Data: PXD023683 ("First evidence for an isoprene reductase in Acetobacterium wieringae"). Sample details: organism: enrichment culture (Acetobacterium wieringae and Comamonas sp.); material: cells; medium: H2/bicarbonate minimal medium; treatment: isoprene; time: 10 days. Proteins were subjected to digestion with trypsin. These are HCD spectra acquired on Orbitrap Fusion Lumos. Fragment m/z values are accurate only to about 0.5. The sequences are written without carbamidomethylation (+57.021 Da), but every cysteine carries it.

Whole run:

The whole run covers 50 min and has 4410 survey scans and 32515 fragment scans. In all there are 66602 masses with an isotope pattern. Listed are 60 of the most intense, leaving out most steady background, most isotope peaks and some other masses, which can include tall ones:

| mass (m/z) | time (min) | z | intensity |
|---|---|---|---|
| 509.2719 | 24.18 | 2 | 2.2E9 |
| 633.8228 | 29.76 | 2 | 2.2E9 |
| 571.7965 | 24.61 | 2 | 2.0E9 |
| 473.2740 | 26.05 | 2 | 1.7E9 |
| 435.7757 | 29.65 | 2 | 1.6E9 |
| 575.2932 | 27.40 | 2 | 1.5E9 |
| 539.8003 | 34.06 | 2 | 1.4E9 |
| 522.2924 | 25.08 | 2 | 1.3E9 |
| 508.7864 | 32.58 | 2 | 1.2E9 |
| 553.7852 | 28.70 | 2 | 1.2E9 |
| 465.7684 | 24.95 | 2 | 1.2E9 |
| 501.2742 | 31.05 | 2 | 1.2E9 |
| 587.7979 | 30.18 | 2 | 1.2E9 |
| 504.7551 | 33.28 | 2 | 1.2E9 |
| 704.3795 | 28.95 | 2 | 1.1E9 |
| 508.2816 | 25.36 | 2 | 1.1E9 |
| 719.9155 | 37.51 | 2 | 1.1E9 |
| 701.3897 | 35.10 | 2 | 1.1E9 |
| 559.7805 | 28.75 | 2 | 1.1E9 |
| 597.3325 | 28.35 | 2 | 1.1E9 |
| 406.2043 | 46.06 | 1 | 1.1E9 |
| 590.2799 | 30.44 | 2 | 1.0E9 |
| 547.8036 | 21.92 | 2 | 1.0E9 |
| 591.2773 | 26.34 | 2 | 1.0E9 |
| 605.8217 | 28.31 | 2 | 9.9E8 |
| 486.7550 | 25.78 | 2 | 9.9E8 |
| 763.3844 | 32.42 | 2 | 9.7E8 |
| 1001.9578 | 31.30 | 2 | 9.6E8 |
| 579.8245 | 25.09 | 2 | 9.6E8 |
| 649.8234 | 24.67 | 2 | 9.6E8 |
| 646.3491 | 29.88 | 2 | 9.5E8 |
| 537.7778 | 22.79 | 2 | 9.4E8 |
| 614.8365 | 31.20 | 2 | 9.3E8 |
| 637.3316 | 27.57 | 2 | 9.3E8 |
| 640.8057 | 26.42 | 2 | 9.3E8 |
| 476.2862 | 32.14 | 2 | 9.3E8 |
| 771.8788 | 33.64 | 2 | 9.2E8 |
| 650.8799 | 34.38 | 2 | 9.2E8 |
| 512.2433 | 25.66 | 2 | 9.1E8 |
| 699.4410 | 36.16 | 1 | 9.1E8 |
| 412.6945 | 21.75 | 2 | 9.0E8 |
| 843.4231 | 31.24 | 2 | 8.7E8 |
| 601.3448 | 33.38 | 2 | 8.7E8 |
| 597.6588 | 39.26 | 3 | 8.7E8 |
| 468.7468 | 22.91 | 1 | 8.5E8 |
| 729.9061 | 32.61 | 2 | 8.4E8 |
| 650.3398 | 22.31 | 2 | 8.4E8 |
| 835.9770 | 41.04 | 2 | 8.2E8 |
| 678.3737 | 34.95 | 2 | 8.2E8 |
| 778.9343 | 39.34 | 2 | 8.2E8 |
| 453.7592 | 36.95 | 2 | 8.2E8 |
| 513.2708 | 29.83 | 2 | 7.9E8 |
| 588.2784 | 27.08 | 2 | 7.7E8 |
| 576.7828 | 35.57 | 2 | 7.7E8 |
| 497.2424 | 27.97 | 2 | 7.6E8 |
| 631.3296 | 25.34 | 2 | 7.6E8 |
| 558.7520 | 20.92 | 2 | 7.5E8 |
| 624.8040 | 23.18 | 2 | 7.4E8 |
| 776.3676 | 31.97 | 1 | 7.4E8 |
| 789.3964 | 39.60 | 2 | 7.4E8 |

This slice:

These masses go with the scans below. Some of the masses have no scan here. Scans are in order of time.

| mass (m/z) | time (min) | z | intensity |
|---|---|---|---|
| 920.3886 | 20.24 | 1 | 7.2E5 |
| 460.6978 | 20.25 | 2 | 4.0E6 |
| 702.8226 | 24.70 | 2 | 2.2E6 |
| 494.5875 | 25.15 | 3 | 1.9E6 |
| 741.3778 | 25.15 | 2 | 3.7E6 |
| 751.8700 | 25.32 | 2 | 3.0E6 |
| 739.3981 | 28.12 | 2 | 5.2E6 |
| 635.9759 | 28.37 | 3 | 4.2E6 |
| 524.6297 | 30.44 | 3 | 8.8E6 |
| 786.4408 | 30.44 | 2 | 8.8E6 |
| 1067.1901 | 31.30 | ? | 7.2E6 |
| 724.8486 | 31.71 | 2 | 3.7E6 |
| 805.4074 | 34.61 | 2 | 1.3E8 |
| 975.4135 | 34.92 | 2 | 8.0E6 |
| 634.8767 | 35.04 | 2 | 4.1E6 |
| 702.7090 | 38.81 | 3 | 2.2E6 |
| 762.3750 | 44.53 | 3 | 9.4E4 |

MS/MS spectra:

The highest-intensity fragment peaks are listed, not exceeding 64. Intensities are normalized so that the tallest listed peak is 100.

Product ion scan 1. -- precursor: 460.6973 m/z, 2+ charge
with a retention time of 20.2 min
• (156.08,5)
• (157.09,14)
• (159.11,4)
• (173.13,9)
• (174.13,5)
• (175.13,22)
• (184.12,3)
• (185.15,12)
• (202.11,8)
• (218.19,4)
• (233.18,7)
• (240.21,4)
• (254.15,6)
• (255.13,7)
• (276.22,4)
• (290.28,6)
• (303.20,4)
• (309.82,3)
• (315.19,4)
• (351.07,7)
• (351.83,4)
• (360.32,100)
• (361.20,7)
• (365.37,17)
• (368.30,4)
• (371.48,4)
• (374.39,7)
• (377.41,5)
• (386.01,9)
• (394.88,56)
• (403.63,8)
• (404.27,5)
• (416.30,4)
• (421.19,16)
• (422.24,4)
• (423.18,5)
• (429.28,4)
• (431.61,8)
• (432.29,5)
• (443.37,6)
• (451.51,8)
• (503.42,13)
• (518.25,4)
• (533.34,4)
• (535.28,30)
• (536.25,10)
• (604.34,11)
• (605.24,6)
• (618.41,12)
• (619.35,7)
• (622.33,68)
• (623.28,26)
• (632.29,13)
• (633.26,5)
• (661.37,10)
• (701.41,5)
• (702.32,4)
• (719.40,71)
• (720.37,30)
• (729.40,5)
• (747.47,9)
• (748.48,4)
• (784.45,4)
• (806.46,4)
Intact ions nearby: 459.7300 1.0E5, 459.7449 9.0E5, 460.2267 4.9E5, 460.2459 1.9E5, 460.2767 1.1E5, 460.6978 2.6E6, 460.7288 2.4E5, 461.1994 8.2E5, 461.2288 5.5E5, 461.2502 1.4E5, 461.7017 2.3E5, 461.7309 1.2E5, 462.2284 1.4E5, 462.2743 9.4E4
Match: GGSPSNMDR (almost certain)
Ions assigned:
• (156.08,5) = ?
• (157.09,14) = y1-H2O
• (159.11,4) = ?
• (173.13,9) = ?
• (174.13,5) = ?
• (175.13,22) = y1
• (184.12,3) = b3-H2O
• (185.15,12) = ?
• (202.11,8) = b3
• (218.19,4) = ?
• (233.18,7) = ?
• (240.21,4) = ?
• (254.15,6) = ?
• (255.13,7) = ?
• (276.22,4) = ?
• (290.28,6) = y2
• (303.20,4) = ?
• (309.82,3) = ?
• (315.19,4) = ?
• (351.07,7) = ?
• (351.83,4) = ?
• (360.32,100) = y6^2+
• (361.20,7) = ?
• (365.37,17) = ?
• (368.30,4) = ?
• (371.48,4) = ?
• (374.39,7) = ?
• (377.41,5) = ?
• (386.01,9) = ?
• (394.88,56) = y7-H2O^2+
• (403.63,8) = ?
• (404.27,5) = ?
• (416.30,4) = ?
• (421.19,16) = y3
• (422.24,4) = y3 M+1
• (423.18,5) = ?
• (429.28,4) = ?
• (431.61,8) = ?
• (432.29,5) = ?
• (443.37,6) = ?
• (451.51,8) = ?
• (503.42,13) = ?
• (518.25,4) = y4-NH3
• (533.34,4) = ?
• (535.28,30) = y4
• (536.25,10) = y4 M+1
• (604.34,11) = y5-H2O
• (605.24,6) = ?
• (618.41,12) = ?
• (619.35,7) = ?
• (622.33,68) = y5
• (623.28,26) = y5 M+1
• (632.29,13) = ?
• (633.26,5) = ?
• (661.37,10) = ?
• (701.41,5) = y6-H2O
• (702.32,4) = ?
• (719.40,71) = y6
• (720.37,30) = y6 M+1
• (729.40,5) = ?
• (747.47,9) = ?
• (748.48,4) = ?
• (784.45,4) = ?
• (806.46,4) = y7

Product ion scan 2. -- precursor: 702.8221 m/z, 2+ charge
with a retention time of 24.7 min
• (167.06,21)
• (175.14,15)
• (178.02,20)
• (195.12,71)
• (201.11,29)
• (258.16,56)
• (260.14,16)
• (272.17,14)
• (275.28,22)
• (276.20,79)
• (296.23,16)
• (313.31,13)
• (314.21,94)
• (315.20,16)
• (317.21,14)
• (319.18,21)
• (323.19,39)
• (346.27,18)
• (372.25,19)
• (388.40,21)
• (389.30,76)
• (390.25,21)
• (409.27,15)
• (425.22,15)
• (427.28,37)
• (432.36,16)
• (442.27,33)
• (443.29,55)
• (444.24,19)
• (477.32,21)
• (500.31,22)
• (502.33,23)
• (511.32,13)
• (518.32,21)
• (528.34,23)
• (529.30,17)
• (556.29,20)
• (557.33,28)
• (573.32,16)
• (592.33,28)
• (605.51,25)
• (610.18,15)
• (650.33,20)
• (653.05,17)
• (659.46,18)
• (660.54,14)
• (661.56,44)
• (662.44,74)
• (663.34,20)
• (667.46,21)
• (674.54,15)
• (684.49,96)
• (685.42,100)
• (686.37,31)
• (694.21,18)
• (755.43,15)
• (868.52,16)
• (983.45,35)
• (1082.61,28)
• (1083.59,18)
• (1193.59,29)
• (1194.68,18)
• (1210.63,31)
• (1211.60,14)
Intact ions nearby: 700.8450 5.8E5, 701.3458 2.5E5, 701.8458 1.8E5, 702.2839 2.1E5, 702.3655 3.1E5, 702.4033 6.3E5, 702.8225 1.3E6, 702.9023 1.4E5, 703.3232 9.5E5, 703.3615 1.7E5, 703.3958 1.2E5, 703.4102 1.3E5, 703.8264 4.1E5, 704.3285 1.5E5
Match: GHQVDLYDSNEK (almost certain)
Ions assigned:
• (167.06,21) = a2
• (175.14,15) = ?
• (178.02,20) = ?
• (195.12,71) = b2
• (201.11,29) = ?
• (258.16,56) = y2-H2O
• (260.14,16) = ?
• (272.17,14) = ?
• (275.28,22) = ?
• (276.20,79) = y2
• (296.23,16) = ?
• (313.31,13) = ?
• (314.21,94) = ?
• (315.20,16) = ?
• (317.21,14) = ?
• (319.18,21) = ?
• (323.19,39) = b3
• (346.27,18) = ?
• (372.25,19) = y3-H2O
• (388.40,21) = ?
• (389.30,76) = ?
• (390.25,21) = y3
• (409.27,15) = ?
• (425.22,15) = ?
• (427.28,37) = ?
• (432.36,16) = ?
• (442.27,33) = ?
• (443.29,55) = ?
• (444.24,19) = ?
• (477.32,21) = y4
• (500.31,22) = ?
• (502.33,23) = ?
• (511.32,13) = ?
• (518.32,21) = ?
• (528.34,23) = ?
• (529.30,17) = ?
• (556.29,20) = ?
• (557.33,28) = ?
• (573.32,16) = ?
• (592.33,28) = y5
• (605.51,25) = ?
• (610.18,15) = ?
• (650.33,20) = b6
• (653.05,17) = ?
• (659.46,18) = ?
• (660.54,14) = ?
• (661.56,44) = ?
• (662.44,74) = ?
• (663.34,20) = ?
• (667.46,21) = ?
• (674.54,15) = y11^2+
• (684.49,96) = ?
• (685.42,100) = ?
• (686.37,31) = ?
• (694.21,18) = ?
• (755.43,15) = y6
• (868.52,16) = y7
• (983.45,35) = y8
• (1082.61,28) = y9
• (1083.59,18) = y9 M+1
• (1193.59,29) = y10-NH3
• (1194.68,18) = y10-NH3 M+1
• (1210.63,31) = y10
• (1211.60,14) = y10 M+1

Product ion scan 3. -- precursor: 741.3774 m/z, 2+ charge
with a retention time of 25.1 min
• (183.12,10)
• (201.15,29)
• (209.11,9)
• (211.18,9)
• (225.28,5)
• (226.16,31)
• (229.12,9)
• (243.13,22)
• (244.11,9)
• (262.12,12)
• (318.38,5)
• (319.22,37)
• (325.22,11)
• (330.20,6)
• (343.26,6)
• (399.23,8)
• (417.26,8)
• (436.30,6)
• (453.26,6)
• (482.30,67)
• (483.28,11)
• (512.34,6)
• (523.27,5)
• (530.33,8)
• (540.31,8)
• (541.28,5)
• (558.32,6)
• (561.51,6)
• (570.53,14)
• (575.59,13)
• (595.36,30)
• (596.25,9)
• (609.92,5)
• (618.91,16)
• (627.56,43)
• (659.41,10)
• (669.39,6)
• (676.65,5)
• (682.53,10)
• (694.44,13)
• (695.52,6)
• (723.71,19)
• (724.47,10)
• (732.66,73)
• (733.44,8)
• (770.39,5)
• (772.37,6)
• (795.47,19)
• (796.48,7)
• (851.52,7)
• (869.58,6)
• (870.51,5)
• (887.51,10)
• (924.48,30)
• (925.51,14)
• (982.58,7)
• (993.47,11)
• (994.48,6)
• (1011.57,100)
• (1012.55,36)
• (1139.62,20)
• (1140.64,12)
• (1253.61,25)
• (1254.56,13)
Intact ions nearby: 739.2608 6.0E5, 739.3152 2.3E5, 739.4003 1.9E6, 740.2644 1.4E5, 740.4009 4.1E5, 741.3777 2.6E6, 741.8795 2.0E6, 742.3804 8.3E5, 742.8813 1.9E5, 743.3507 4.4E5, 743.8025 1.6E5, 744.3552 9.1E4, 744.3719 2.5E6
Match: EVNKSETVIYGDK (almost certain)
Ions assigned:
• (183.12,10) = ?
• (201.15,29) = a2
• (209.11,9) = ?
• (211.18,9) = b2-H2O
• (225.28,5) = ?
• (226.16,31) = ?
• (229.12,9) = b2
• (243.13,22) = ?
• (244.11,9) = ?
• (262.12,12) = y2
• (318.38,5) = ?
• (319.22,37) = y3
• (325.22,11) = b3-H2O
• (330.20,6) = ?
• (343.26,6) = b3
• (399.23,8) = ?
• (417.26,8) = ?
• (436.30,6) = ?
• (453.26,6) = b4-H2O
• (482.30,67) = y4
• (483.28,11) = y4 M+1
• (512.34,6) = ?
• (523.27,5) = ?
• (530.33,8) = a5
• (540.31,8) = b5-H2O
• (541.28,5) = ?
• (558.32,6) = b5
• (561.51,6) = y10-H2O^2+
• (570.53,14) = y10^2+
• (575.59,13) = ?
• (595.36,30) = y5
• (596.25,9) = y5 M+1
• (609.92,5) = ?
• (618.91,16) = ?
• (627.56,43) = y11^2+
• (659.41,10) = a6 or b12-H2O^2+
• (669.39,6) = b6-H2O
• (676.65,5) = ?
• (682.53,10) = ?
• (694.44,13) = y6
• (695.52,6) = y6 M+1
• (723.71,19) = ?
• (724.47,10) = ?
• (732.66,73) = precursor-H2O^2+
• (733.44,8) = ?
• (770.39,5) = b7-H2O
• (772.37,6) = ?
• (795.47,19) = y7
• (796.48,7) = y7 M+1
• (851.52,7) = ?
• (869.58,6) = b8-H2O
• (870.51,5) = ?
• (887.51,10) = b8
• (924.48,30) = y8
• (925.51,14) = y8 M+1
• (982.58,7) = b9-H2O
• (993.47,11) = y9-H2O
• (994.48,6) = ?
• (1011.57,100) = y9
• (1012.55,36) = y9 M+1
• (1139.62,20) = y10
• (1140.64,12) = y10 M+1
• (1253.61,25) = y11
• (1254.56,13) = y11 M+1

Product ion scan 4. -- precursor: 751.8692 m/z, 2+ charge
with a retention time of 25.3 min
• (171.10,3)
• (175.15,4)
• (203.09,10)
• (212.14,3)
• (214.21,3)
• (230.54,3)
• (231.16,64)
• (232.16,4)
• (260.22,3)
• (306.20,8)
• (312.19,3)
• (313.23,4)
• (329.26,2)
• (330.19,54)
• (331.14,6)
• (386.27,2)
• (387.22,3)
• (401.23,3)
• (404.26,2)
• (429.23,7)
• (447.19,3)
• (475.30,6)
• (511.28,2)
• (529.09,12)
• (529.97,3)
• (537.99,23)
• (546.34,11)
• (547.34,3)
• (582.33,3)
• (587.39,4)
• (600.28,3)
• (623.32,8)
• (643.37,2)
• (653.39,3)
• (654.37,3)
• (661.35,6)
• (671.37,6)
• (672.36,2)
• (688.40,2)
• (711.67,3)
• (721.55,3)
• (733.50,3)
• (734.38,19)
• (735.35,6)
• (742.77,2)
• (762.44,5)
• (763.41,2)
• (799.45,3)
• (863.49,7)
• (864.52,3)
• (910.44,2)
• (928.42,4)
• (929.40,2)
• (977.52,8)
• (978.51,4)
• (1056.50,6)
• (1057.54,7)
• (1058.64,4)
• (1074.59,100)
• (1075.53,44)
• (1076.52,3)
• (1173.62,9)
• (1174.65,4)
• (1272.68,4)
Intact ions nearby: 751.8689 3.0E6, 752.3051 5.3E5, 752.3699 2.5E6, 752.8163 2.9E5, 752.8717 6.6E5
Match: TEVVPNTTDAAQEK (almost certain)
Ions assigned:
• (171.10,3) = ?
• (175.15,4) = ?
• (203.09,10) = a2
• (212.14,3) = ?
• (214.21,3) = ?
• (230.54,3) = ?
• (231.16,64) = b2
• (232.16,4) = ?
• (260.22,3) = ?
• (306.20,8) = ?
• (312.19,3) = b3-H2O
• (313.23,4) = ?
• (329.26,2) = ?
• (330.19,54) = b3
• (331.14,6) = ?
• (386.27,2) = y3-H2O
• (387.22,3) = y3-NH3
• (401.23,3) = a4
• (404.26,2) = y3
• (429.23,7) = b4
• (447.19,3) = ?
• (475.30,6) = y4
• (511.28,2) = ?
• (529.09,12) = y10-H2O^2+
• (529.97,3) = ?
• (537.99,23) = y10^2+
• (546.34,11) = y5
• (547.34,3) = y5 M+1
• (582.33,3) = ?
• (587.39,4) = y11^2+
• (600.28,3) = ?
• (623.32,8) = b6-NH3
• (643.37,2) = y6-H2O
• (653.39,3) = ?
• (654.37,3) = ?
• (661.35,6) = y6
• (671.37,6) = ?
• (672.36,2) = ?
• (688.40,2) = ?
• (711.67,3) = ?
• (721.55,3) = ?
• (733.50,3) = ?
• (734.38,19) = ?
• (735.35,6) = ?
• (742.77,2) = ?
• (762.44,5) = y7
• (763.41,2) = y7 M+1
• (799.45,3) = ?
• (863.49,7) = y8
• (864.52,3) = y8 M+1
• (910.44,2) = ?
• (928.42,4) = ?
• (929.40,2) = ?
• (977.52,8) = y9
• (978.51,4) = y9 M+1
• (1056.50,6) = y10-H2O
• (1057.54,7) = y10-NH3
• (1058.64,4) = y10-NH3 M+1
• (1074.59,100) = y10
• (1075.53,44) = y10 M+1
• (1076.52,3) = ?
• (1173.62,9) = y11
• (1174.65,4) = y11 M+1
• (1272.68,4) = y12

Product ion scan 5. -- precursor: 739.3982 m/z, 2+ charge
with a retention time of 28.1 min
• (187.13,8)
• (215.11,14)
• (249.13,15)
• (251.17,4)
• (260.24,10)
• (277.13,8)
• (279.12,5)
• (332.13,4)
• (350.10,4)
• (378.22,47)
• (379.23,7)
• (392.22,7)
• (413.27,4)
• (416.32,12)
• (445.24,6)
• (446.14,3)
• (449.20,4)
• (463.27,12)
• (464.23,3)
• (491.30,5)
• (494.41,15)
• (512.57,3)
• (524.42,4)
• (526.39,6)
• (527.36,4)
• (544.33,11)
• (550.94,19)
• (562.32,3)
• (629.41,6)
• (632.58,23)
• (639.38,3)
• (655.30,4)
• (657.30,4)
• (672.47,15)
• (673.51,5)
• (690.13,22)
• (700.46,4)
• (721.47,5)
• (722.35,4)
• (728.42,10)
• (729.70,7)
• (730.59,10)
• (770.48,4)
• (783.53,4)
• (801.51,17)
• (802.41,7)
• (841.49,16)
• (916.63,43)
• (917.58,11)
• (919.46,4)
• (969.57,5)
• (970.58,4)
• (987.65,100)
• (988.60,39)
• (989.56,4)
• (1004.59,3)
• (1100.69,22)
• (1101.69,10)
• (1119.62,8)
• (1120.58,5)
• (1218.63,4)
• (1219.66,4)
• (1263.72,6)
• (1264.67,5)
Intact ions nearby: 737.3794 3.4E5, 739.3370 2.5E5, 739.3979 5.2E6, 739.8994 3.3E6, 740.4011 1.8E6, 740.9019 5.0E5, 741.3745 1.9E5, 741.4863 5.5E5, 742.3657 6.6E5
Match: VDYIADEKQGVIK (almost certain)
Ions assigned:
• (187.13,8) = a2
• (215.11,14) = b2
• (249.13,15) = ?
• (251.17,4) = ?
• (260.24,10) = y2
• (277.13,8) = ?
• (279.12,5) = ?
• (332.13,4) = ?
• (350.10,4) = ?
• (378.22,47) = b3
• (379.23,7) = b3 M+1
• (392.22,7) = ?
• (413.27,4) = ?
• (416.32,12) = y4
• (445.24,6) = ?
• (446.14,3) = ?
• (449.20,4) = ?
• (463.27,12) = a4
• (464.23,3) = ?
• (491.30,5) = b4
• (494.41,15) = y9^2+
• (512.57,3) = ?
• (524.42,4) = ?
• (526.39,6) = y5-H2O
• (527.36,4) = ?
• (544.33,11) = b5-H2O or y5
• (550.94,19) = y10^2+
• (562.32,3) = b5
• (629.41,6) = ?
• (632.58,23) = y11^2+
• (639.38,3) = ?
• (655.30,4) = ?
• (657.30,4) = ?
• (672.47,15) = y6
• (673.51,5) = y6 M+1
• (690.13,22) = y12^2+
• (700.46,4) = ?
• (721.47,5) = ?
• (722.35,4) = ?
• (728.42,10) = ?
• (729.70,7) = ?
• (730.59,10) = precursor-H2O^2+
• (770.48,4) = ?
• (783.53,4) = y7-H2O
• (801.51,17) = y7
• (802.41,7) = y7 M+1
• (841.49,16) = ?
• (916.63,43) = y8
• (917.58,11) = y8 M+1
• (919.46,4) = ?
• (969.57,5) = y9-H2O
• (970.58,4) = ?
• (987.65,100) = y9
• (988.60,39) = y9 M+1
• (989.56,4) = ?
• (1004.59,3) = ?
• (1100.69,22) = y10
• (1101.69,10) = y10 M+1
• (1119.62,8) = b10
• (1120.58,5) = b10 M+1
• (1218.63,4) = b11
• (1219.66,4) = b11 M+1
• (1263.72,6) = y11
• (1264.67,5) = y11 M+1

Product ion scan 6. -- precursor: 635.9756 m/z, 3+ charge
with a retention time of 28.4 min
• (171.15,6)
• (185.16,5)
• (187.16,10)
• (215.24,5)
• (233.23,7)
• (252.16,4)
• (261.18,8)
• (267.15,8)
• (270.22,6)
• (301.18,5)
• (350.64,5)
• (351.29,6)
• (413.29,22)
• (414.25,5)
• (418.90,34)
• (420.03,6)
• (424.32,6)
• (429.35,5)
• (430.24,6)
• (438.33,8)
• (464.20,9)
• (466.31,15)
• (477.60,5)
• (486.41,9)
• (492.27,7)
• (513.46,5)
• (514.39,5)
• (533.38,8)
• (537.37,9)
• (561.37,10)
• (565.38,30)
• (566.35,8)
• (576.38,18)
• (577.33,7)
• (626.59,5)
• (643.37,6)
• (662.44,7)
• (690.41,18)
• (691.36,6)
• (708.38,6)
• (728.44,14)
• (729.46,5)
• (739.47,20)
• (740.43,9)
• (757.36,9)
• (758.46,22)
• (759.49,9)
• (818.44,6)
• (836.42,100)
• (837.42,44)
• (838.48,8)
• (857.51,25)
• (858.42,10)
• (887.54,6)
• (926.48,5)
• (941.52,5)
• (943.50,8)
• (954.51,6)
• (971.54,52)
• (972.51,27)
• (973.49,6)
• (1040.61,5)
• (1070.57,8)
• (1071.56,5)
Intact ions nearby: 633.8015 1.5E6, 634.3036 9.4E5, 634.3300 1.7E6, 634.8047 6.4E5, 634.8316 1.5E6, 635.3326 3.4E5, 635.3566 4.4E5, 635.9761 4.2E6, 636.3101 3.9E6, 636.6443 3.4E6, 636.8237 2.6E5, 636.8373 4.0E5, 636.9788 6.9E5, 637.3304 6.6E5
Match: TLNHVYENVPYYHEK (almost certain)
Ions assigned:
• (171.15,6) = ?
• (185.16,5) = ?
• (187.16,10) = a2
• (215.24,5) = b2
• (233.23,7) = ?
• (252.16,4) = ?
• (261.18,8) = ?
• (267.15,8) = ?
• (270.22,6) = ?
• (301.18,5) = a3
• (350.64,5) = ?
• (351.29,6) = ?
• (413.29,22) = y3
• (414.25,5) = y3 M+1
• (418.90,34) = y6^2+
• (420.03,6) = ?
• (424.32,6) = ?
• (429.35,5) = b7^2+
• (430.24,6) = ?
• (438.33,8) = a4
• (464.20,9) = ?
• (466.31,15) = b4
• (477.60,5) = ?
• (486.41,9) = b8^2+
• (492.27,7) = ?
• (513.46,5) = ?
• (514.39,5) = ?
• (533.38,8) = ?
• (537.37,9) = a5
• (561.37,10) = ?
• (565.38,30) = b5
• (566.35,8) = b5 M+1
• (576.38,18) = y4
• (577.33,7) = y4 M+1
• (626.59,5) = ?
• (643.37,6) = ?
• (662.44,7) = ?
• (690.41,18) = ?
• (691.36,6) = ?
• (708.38,6) = ?
• (728.44,14) = b6
• (729.46,5) = b6 M+1
• (739.47,20) = y5
• (740.43,9) = y5 M+1
• (757.36,9) = ?
• (758.46,22) = ?
• (759.49,9) = ?
• (818.44,6) = y6-H2O
• (836.42,100) = y6
• (837.42,44) = y6 M+1
• (838.48,8) = ?
• (857.51,25) = b7
• (858.42,10) = b7 M+1
• (887.54,6) = ?
• (926.48,5) = ?
• (941.52,5) = ?
• (943.50,8) = ?
• (954.51,6) = b8-NH3
• (971.54,52) = b8
• (972.51,27) = b8 M+1
• (973.49,6) = ?
• (1040.61,5) = ?
• (1070.57,8) = b9
• (1071.56,5) = b9 M+1

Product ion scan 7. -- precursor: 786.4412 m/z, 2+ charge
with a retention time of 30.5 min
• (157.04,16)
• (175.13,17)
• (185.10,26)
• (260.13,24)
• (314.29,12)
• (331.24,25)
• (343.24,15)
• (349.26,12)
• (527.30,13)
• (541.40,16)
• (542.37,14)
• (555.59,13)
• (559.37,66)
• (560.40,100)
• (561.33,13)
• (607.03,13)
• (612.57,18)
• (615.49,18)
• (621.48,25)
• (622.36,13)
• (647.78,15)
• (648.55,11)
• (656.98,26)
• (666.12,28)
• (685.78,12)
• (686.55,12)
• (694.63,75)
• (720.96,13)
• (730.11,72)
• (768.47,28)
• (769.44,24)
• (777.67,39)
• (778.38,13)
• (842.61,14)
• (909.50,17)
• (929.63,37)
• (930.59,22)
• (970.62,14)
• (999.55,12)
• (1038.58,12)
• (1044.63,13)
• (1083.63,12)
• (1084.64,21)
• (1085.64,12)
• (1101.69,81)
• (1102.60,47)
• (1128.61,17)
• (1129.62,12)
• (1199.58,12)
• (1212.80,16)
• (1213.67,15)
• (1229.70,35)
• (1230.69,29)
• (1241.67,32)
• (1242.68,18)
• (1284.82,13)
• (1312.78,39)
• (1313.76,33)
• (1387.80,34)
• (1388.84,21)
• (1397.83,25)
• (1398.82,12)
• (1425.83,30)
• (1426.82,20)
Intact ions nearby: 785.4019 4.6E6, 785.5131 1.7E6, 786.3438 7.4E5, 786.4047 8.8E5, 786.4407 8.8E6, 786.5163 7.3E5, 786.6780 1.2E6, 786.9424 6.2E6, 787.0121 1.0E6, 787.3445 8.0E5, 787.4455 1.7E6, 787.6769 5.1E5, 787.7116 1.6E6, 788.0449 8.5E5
Match: LAGTQGDSLRIEAIK (almost certain)
Ions assigned:
• (157.04,16) = ?
• (175.13,17) = ?
• (185.10,26) = b2
• (260.13,24) = y2
• (314.29,12) = y3-NH3
• (331.24,25) = y3
• (343.24,15) = b4
• (349.26,12) = ?
• (527.30,13) = ?
• (541.40,16) = ?
• (542.37,14) = ?
• (555.59,13) = ?
• (559.37,66) = ?
• (560.40,100) = ?
• (561.33,13) = ?
• (607.03,13) = ?
• (612.57,18) = ?
• (615.49,18) = y11^2+
• (621.48,25) = b12^2+
• (622.36,13) = ?
• (647.78,15) = ?
• (648.55,11) = ?
• (656.98,26) = b13^2+ or y12-H2O^2+
• (666.12,28) = y12^2+
• (685.78,12) = ?
• (686.55,12) = ?
• (694.63,75) = y13^2+
• (720.96,13) = ?
• (730.11,72) = y14^2+
• (768.47,28) = ?
• (769.44,24) = ?
• (777.67,39) = precursor-H2O^2+
• (778.38,13) = ?
• (842.61,14) = y7
• (909.50,17) = ?
• (929.63,37) = y8
• (930.59,22) = y8 M+1
• (970.62,14) = ?
• (999.55,12) = b10
• (1038.58,12) = ?
• (1044.63,13) = y9
• (1083.63,12) = y10-H2O
• (1084.64,21) = y10-NH3 or a11
• (1085.64,12) = ?
• (1101.69,81) = y10
• (1102.60,47) = y10 M+1
• (1128.61,17) = ?
• (1129.62,12) = ?
• (1199.58,12) = ?
• (1212.80,16) = ?
• (1213.67,15) = ?
• (1229.70,35) = y11
• (1230.69,29) = y11 M+1
• (1241.67,32) = b12
• (1242.68,18) = b12 M+1
• (1284.82,13) = ?
• (1312.78,39) = b13
• (1313.76,33) = b13 M+1
• (1387.80,34) = y13
• (1388.84,21) = y13 M+1
• (1397.83,25) = a14
• (1398.82,12) = ?
• (1425.83,30) = b14
• (1426.82,20) = b14 M+1

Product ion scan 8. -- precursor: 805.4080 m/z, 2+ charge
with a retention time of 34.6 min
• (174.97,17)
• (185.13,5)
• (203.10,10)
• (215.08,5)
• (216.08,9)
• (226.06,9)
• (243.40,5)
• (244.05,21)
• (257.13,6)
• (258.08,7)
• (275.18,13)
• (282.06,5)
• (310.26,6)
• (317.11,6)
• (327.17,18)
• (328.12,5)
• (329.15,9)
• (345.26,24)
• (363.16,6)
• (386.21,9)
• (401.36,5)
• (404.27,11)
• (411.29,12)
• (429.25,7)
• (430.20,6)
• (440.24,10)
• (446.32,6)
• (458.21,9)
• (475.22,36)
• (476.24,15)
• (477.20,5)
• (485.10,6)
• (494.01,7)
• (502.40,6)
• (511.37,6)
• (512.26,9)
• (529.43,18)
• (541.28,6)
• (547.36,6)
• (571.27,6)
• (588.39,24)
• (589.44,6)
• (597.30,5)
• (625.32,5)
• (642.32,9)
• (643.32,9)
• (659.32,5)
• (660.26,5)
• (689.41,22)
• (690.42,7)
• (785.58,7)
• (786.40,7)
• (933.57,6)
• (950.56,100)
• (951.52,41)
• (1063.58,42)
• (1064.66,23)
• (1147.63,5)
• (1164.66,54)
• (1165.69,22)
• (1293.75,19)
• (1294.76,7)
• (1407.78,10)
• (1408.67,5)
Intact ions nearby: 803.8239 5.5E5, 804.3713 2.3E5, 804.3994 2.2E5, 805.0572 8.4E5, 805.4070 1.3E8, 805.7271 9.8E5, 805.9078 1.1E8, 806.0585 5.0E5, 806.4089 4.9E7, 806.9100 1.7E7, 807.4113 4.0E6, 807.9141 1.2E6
Match: TTNETIFNTIAEQK (almost certain)
Ions assigned:
• (174.97,17) = ?
• (185.13,5) = b2-H2O
• (203.10,10) = b2
• (215.08,5) = ?
• (216.08,9) = ?
• (226.06,9) = ?
• (243.40,5) = ?
• (244.05,21) = ?
• (257.13,6) = y2-H2O
• (258.08,7) = y2-NH3
• (275.18,13) = y2
• (282.06,5) = ?
• (310.26,6) = ?
• (317.11,6) = b3
• (327.17,18) = ?
• (328.12,5) = ?
• (329.15,9) = ?
• (345.26,24) = ?
• (363.16,6) = ?
• (386.21,9) = y3-H2O
• (401.36,5) = ?
• (404.27,11) = y3
• (411.29,12) = ?
• (429.25,7) = b4-NH3
• (430.20,6) = ?
• (440.24,10) = ?
• (446.32,6) = b4
• (458.21,9) = y4-NH3
• (475.22,36) = y4
• (476.24,15) = y4 M+1
• (477.20,5) = ?
• (485.10,6) = ?
• (494.01,7) = ?
• (502.40,6) = ?
• (511.37,6) = ?
• (512.26,9) = ?
• (529.43,18) = ?
• (541.28,6) = ?
• (547.36,6) = b5
• (571.27,6) = y5-NH3
• (588.39,24) = y5
• (589.44,6) = y5 M+1
• (597.30,5) = ?
• (625.32,5) = ?
• (642.32,9) = b6-H2O
• (643.32,9) = b6-NH3
• (659.32,5) = ?
• (660.26,5) = ?
• (689.41,22) = y6
• (690.42,7) = y6 M+1
• (785.58,7) = y7-H2O
• (786.40,7) = y7-NH3
• (933.57,6) = y8-NH3
• (950.56,100) = y8
• (951.52,41) = y8 M+1
• (1063.58,42) = y9
• (1064.66,23) = y9 M+1
• (1147.63,5) = y10-NH3
• (1164.66,54) = y10
• (1165.69,22) = y10 M+1
• (1293.75,19) = y11
• (1294.76,7) = y11 M+1
• (1407.78,10) = y12
• (1408.67,5) = y12 M+1

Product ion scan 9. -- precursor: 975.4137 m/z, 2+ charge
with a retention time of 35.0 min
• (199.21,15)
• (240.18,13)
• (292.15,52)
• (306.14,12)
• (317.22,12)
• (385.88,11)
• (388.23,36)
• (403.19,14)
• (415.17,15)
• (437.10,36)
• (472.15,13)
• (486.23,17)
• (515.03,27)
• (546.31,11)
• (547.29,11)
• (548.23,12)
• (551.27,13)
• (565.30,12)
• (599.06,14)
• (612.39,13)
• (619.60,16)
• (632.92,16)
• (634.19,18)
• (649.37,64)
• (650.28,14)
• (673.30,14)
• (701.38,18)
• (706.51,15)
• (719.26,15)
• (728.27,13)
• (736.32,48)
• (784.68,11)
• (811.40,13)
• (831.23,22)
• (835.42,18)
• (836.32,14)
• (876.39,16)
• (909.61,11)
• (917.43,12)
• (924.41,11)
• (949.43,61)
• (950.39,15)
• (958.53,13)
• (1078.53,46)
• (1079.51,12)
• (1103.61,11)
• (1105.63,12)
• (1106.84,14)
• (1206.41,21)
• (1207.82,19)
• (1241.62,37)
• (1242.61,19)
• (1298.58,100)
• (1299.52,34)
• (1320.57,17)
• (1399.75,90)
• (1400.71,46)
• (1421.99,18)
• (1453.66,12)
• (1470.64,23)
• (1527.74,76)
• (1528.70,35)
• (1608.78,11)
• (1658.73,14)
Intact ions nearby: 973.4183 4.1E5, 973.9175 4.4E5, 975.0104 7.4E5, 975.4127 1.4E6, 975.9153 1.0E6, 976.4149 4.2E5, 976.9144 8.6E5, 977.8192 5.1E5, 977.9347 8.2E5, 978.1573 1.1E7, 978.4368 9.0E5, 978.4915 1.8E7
Match: SGFMGATGYENVSPDMMR (almost certain)
Ions assigned:
• (199.21,15) = ?
• (240.18,13) = ?
• (292.15,52) = b3
• (306.14,12) = y2
• (317.22,12) = ?
• (385.88,11) = ?
• (388.23,36) = ?
• (403.19,14) = ?
• (415.17,15) = ?
• (437.10,36) = y3
• (472.15,13) = ?
• (486.23,17) = ?
• (515.03,27) = ?
• (546.31,11) = ?
• (547.29,11) = ?
• (548.23,12) = ?
• (551.27,13) = b6
• (565.30,12) = ?
• (599.06,14) = ?
• (612.39,13) = ?
• (619.60,16) = ?
• (632.92,16) = ?
• (634.19,18) = ?
• (649.37,64) = y5
• (650.28,14) = y5 M+1
• (673.30,14) = ?
• (701.38,18) = ?
• (706.51,15) = ?
• (719.26,15) = y6-NH3
• (728.27,13) = ?
• (736.32,48) = y6
• (784.68,11) = ?
• (811.40,13) = ?
• (831.23,22) = ?
• (835.42,18) = y7
• (836.32,14) = ?
• (876.39,16) = ?
• (909.61,11) = ?
• (917.43,12) = ?
• (924.41,11) = ?
• (949.43,61) = y8
• (950.39,15) = y8 M+1
• (958.53,13) = ?
• (1078.53,46) = y9
• (1079.51,12) = y9 M+1
• (1103.61,11) = ?
• (1105.63,12) = ?
• (1106.84,14) = ?
• (1206.41,21) = ?
• (1207.82,19) = ?
• (1241.62,37) = y10
• (1242.61,19) = y10 M+1
• (1298.58,100) = y11
• (1299.52,34) = y11 M+1
• (1320.57,17) = ?
• (1399.75,90) = y12
• (1400.71,46) = y12 M+1
• (1421.99,18) = ?
• (1453.66,12) = y13-NH3
• (1470.64,23) = y13
• (1527.74,76) = y14
• (1528.70,35) = y14 M+1
• (1608.78,11) = ?
• (1658.73,14) = y15

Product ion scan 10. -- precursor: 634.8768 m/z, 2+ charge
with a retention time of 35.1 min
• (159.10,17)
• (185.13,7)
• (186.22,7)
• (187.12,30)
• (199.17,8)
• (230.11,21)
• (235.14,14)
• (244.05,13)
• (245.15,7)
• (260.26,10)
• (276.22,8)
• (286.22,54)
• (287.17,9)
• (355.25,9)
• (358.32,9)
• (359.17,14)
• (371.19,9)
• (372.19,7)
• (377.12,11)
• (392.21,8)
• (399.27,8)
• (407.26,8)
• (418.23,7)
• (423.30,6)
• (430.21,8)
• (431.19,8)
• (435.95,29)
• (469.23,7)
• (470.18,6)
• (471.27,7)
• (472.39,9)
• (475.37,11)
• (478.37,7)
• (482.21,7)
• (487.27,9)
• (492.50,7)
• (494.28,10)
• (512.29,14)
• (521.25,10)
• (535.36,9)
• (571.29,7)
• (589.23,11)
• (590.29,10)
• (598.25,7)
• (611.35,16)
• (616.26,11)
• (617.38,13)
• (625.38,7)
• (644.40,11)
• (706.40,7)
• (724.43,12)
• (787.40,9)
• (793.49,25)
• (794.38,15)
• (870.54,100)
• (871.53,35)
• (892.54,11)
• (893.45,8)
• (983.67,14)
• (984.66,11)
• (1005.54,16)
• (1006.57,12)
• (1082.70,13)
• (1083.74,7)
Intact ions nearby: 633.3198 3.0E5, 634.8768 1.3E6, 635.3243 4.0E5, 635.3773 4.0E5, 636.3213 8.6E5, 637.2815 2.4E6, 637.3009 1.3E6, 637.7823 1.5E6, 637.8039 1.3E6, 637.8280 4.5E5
Match: SVVIPEGVEVIK (almost certain)
Ions assigned:
• (159.10,17) = a2
• (185.13,7) = ?
• (186.22,7) = ?
• (187.12,30) = b2
• (199.17,8) = ?
• (230.11,21) = ?
• (235.14,14) = ?
• (244.05,13) = ?
• (245.15,7) = ?
• (260.26,10) = y2
• (276.22,8) = ?
• (286.22,54) = b3
• (287.17,9) = ?
• (355.25,9) = ?
• (358.32,9) = ?
• (359.17,14) = y3
• (371.19,9) = ?
• (372.19,7) = ?
• (377.12,11) = ?
• (392.21,8) = ?
• (399.27,8) = b4
• (407.26,8) = ?
• (418.23,7) = ?
• (423.30,6) = ?
• (430.21,8) = ?
• (431.19,8) = ?
• (435.95,29) = y8^2+
• (469.23,7) = ?
• (470.18,6) = ?
• (471.27,7) = y4-NH3
• (472.39,9) = ?
• (475.37,11) = ?
• (478.37,7) = b5-H2O
• (482.21,7) = ?
• (487.27,9) = ?
• (492.50,7) = y9^2+
• (494.28,10) = ?
• (512.29,14) = ?
• (521.25,10) = ?
• (535.36,9) = ?
• (571.29,7) = ?
• (589.23,11) = ?
• (590.29,10) = ?
• (598.25,7) = ?
• (611.35,16) = ?
• (616.26,11) = ?
• (617.38,13) = ?
• (625.38,7) = b6
• (644.40,11) = y6
• (706.40,7) = ?
• (724.43,12) = ?
• (787.40,9) = ?
• (793.49,25) = ?
• (794.38,15) = ?
• (870.54,100) = y8
• (871.53,35) = y8 M+1
• (892.54,11) = b9-H2O
• (893.45,8) = b9-H2O M+1
• (983.67,14) = y9
• (984.66,11) = y9 M+1
• (1005.54,16) = ?
• (1006.57,12) = ?
• (1082.70,13) = y10
• (1083.74,7) = y10 M+1

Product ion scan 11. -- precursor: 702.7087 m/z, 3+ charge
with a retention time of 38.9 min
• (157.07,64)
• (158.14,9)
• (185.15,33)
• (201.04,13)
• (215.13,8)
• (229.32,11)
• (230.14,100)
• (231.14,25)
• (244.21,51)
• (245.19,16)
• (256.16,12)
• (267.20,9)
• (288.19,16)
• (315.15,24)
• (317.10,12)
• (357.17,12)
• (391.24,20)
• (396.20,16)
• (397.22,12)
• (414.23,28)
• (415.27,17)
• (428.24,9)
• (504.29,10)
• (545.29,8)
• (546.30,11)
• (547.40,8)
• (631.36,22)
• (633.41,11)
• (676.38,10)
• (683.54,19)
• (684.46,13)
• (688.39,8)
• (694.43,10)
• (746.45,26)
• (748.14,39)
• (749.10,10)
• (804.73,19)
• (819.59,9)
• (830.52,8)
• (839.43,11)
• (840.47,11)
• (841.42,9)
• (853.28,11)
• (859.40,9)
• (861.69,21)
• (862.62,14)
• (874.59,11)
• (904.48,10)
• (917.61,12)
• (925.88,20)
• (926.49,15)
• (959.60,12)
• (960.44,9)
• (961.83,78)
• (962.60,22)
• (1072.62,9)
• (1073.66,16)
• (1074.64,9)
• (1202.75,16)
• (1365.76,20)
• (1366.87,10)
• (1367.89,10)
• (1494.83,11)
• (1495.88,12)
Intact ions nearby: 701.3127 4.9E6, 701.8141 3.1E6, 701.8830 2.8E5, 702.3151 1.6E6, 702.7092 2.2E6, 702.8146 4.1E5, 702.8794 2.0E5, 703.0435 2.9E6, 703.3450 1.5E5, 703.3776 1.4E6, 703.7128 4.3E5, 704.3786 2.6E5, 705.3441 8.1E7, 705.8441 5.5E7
Match: AIAENIEYEAQKLEIFPK (almost certain)
Ions assigned:
• (157.07,64) = a2
• (158.14,9) = ?
• (185.15,33) = b2
• (201.04,13) = ?
• (215.13,8) = ?
• (229.32,11) = ?
• (230.14,100) = ?
• (231.14,25) = ?
• (244.21,51) = y2
• (245.19,16) = ?
• (256.16,12) = b3
• (267.20,9) = ?
• (288.19,16) = ?
• (315.15,24) = ?
• (317.10,12) = ?
• (357.17,12) = ?
• (391.24,20) = y3
• (396.20,16) = ?
• (397.22,12) = ?
• (414.23,28) = ?
• (415.27,17) = ?
• (428.24,9) = ?
• (504.29,10) = y4
• (545.29,8) = ?
• (546.30,11) = ?
• (547.40,8) = ?
• (631.36,22) = ?
• (633.41,11) = y5
• (676.38,10) = ?
• (683.54,19) = y11^2+
• (684.46,13) = ?
• (688.39,8) = ?
• (694.43,10) = ?
• (746.45,26) = y6
• (748.14,39) = y12^2+
• (749.10,10) = ?
• (804.73,19) = y13^2+
• (819.59,9) = ?
• (830.52,8) = ?
• (839.43,11) = ?
• (840.47,11) = ?
• (841.42,9) = ?
• (853.28,11) = ?
• (859.40,9) = ?
• (861.69,21) = y14^2+
• (862.62,14) = ?
• (874.59,11) = y7
• (904.48,10) = b8
• (917.61,12) = ?
• (925.88,20) = y15^2+
• (926.49,15) = ?
• (959.60,12) = ?
• (960.44,9) = ?
• (961.83,78) = y16^2+
• (962.60,22) = ?
• (1072.62,9) = ?
• (1073.66,16) = y9
• (1074.64,9) = y9 M+1
• (1202.75,16) = y10
• (1365.76,20) = y11
• (1366.87,10) = y11 M+1
• (1367.89,10) = ?
• (1494.83,11) = y12
• (1495.88,12) = y12 M+1

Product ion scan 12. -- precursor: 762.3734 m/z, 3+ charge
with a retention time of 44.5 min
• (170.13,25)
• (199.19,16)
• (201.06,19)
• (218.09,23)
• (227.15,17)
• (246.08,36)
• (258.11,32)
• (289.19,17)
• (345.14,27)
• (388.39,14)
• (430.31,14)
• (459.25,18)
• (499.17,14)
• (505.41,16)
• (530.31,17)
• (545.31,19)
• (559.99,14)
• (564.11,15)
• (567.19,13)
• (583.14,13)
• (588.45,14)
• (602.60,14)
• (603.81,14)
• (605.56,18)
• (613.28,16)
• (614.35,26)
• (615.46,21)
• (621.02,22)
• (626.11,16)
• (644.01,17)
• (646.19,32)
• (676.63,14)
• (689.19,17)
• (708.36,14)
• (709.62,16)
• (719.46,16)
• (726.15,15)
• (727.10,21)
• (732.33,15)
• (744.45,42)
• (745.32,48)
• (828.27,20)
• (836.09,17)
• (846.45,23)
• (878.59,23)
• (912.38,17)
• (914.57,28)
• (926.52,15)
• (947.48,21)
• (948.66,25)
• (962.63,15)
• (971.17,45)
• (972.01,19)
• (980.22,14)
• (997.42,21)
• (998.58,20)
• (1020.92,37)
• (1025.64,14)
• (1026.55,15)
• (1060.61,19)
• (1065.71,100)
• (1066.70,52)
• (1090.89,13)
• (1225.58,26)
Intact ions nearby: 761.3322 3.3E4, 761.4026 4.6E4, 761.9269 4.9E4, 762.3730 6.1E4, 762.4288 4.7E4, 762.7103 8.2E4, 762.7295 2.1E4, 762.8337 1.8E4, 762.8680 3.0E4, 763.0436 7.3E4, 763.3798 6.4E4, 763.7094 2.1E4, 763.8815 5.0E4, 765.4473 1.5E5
Match: no peptide assigned

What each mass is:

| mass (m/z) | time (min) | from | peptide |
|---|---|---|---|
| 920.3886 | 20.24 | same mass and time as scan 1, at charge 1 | GGSPSNMDR |
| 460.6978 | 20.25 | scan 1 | GGSPSNMDR |
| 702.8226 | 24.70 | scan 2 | GHQVDLYDSNEK |
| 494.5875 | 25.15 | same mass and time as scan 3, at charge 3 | EVNKSETVIYGDK |
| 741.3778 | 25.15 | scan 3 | EVNKSETVIYGDK |
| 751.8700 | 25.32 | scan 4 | TEVVPNTTDAAQEK |
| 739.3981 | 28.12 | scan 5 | VDYIADEKQGVIK |
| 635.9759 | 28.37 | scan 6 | TLNHVYENVPYYHEK |
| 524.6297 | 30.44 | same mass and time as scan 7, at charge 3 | LAGTQGDSLRIEAIK |
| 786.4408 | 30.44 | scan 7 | LAGTQGDSLRIEAIK |
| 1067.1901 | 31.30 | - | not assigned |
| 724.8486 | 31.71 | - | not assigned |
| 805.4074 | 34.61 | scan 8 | TTNETIFNTIAEQK |
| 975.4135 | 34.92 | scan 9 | SGFMGATGYENVSPDMMR |
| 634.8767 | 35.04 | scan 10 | SVVIPEGVEVIK |
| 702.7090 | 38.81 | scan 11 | AIAENIEYEAQKLEIFPK |
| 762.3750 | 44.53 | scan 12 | not assigned |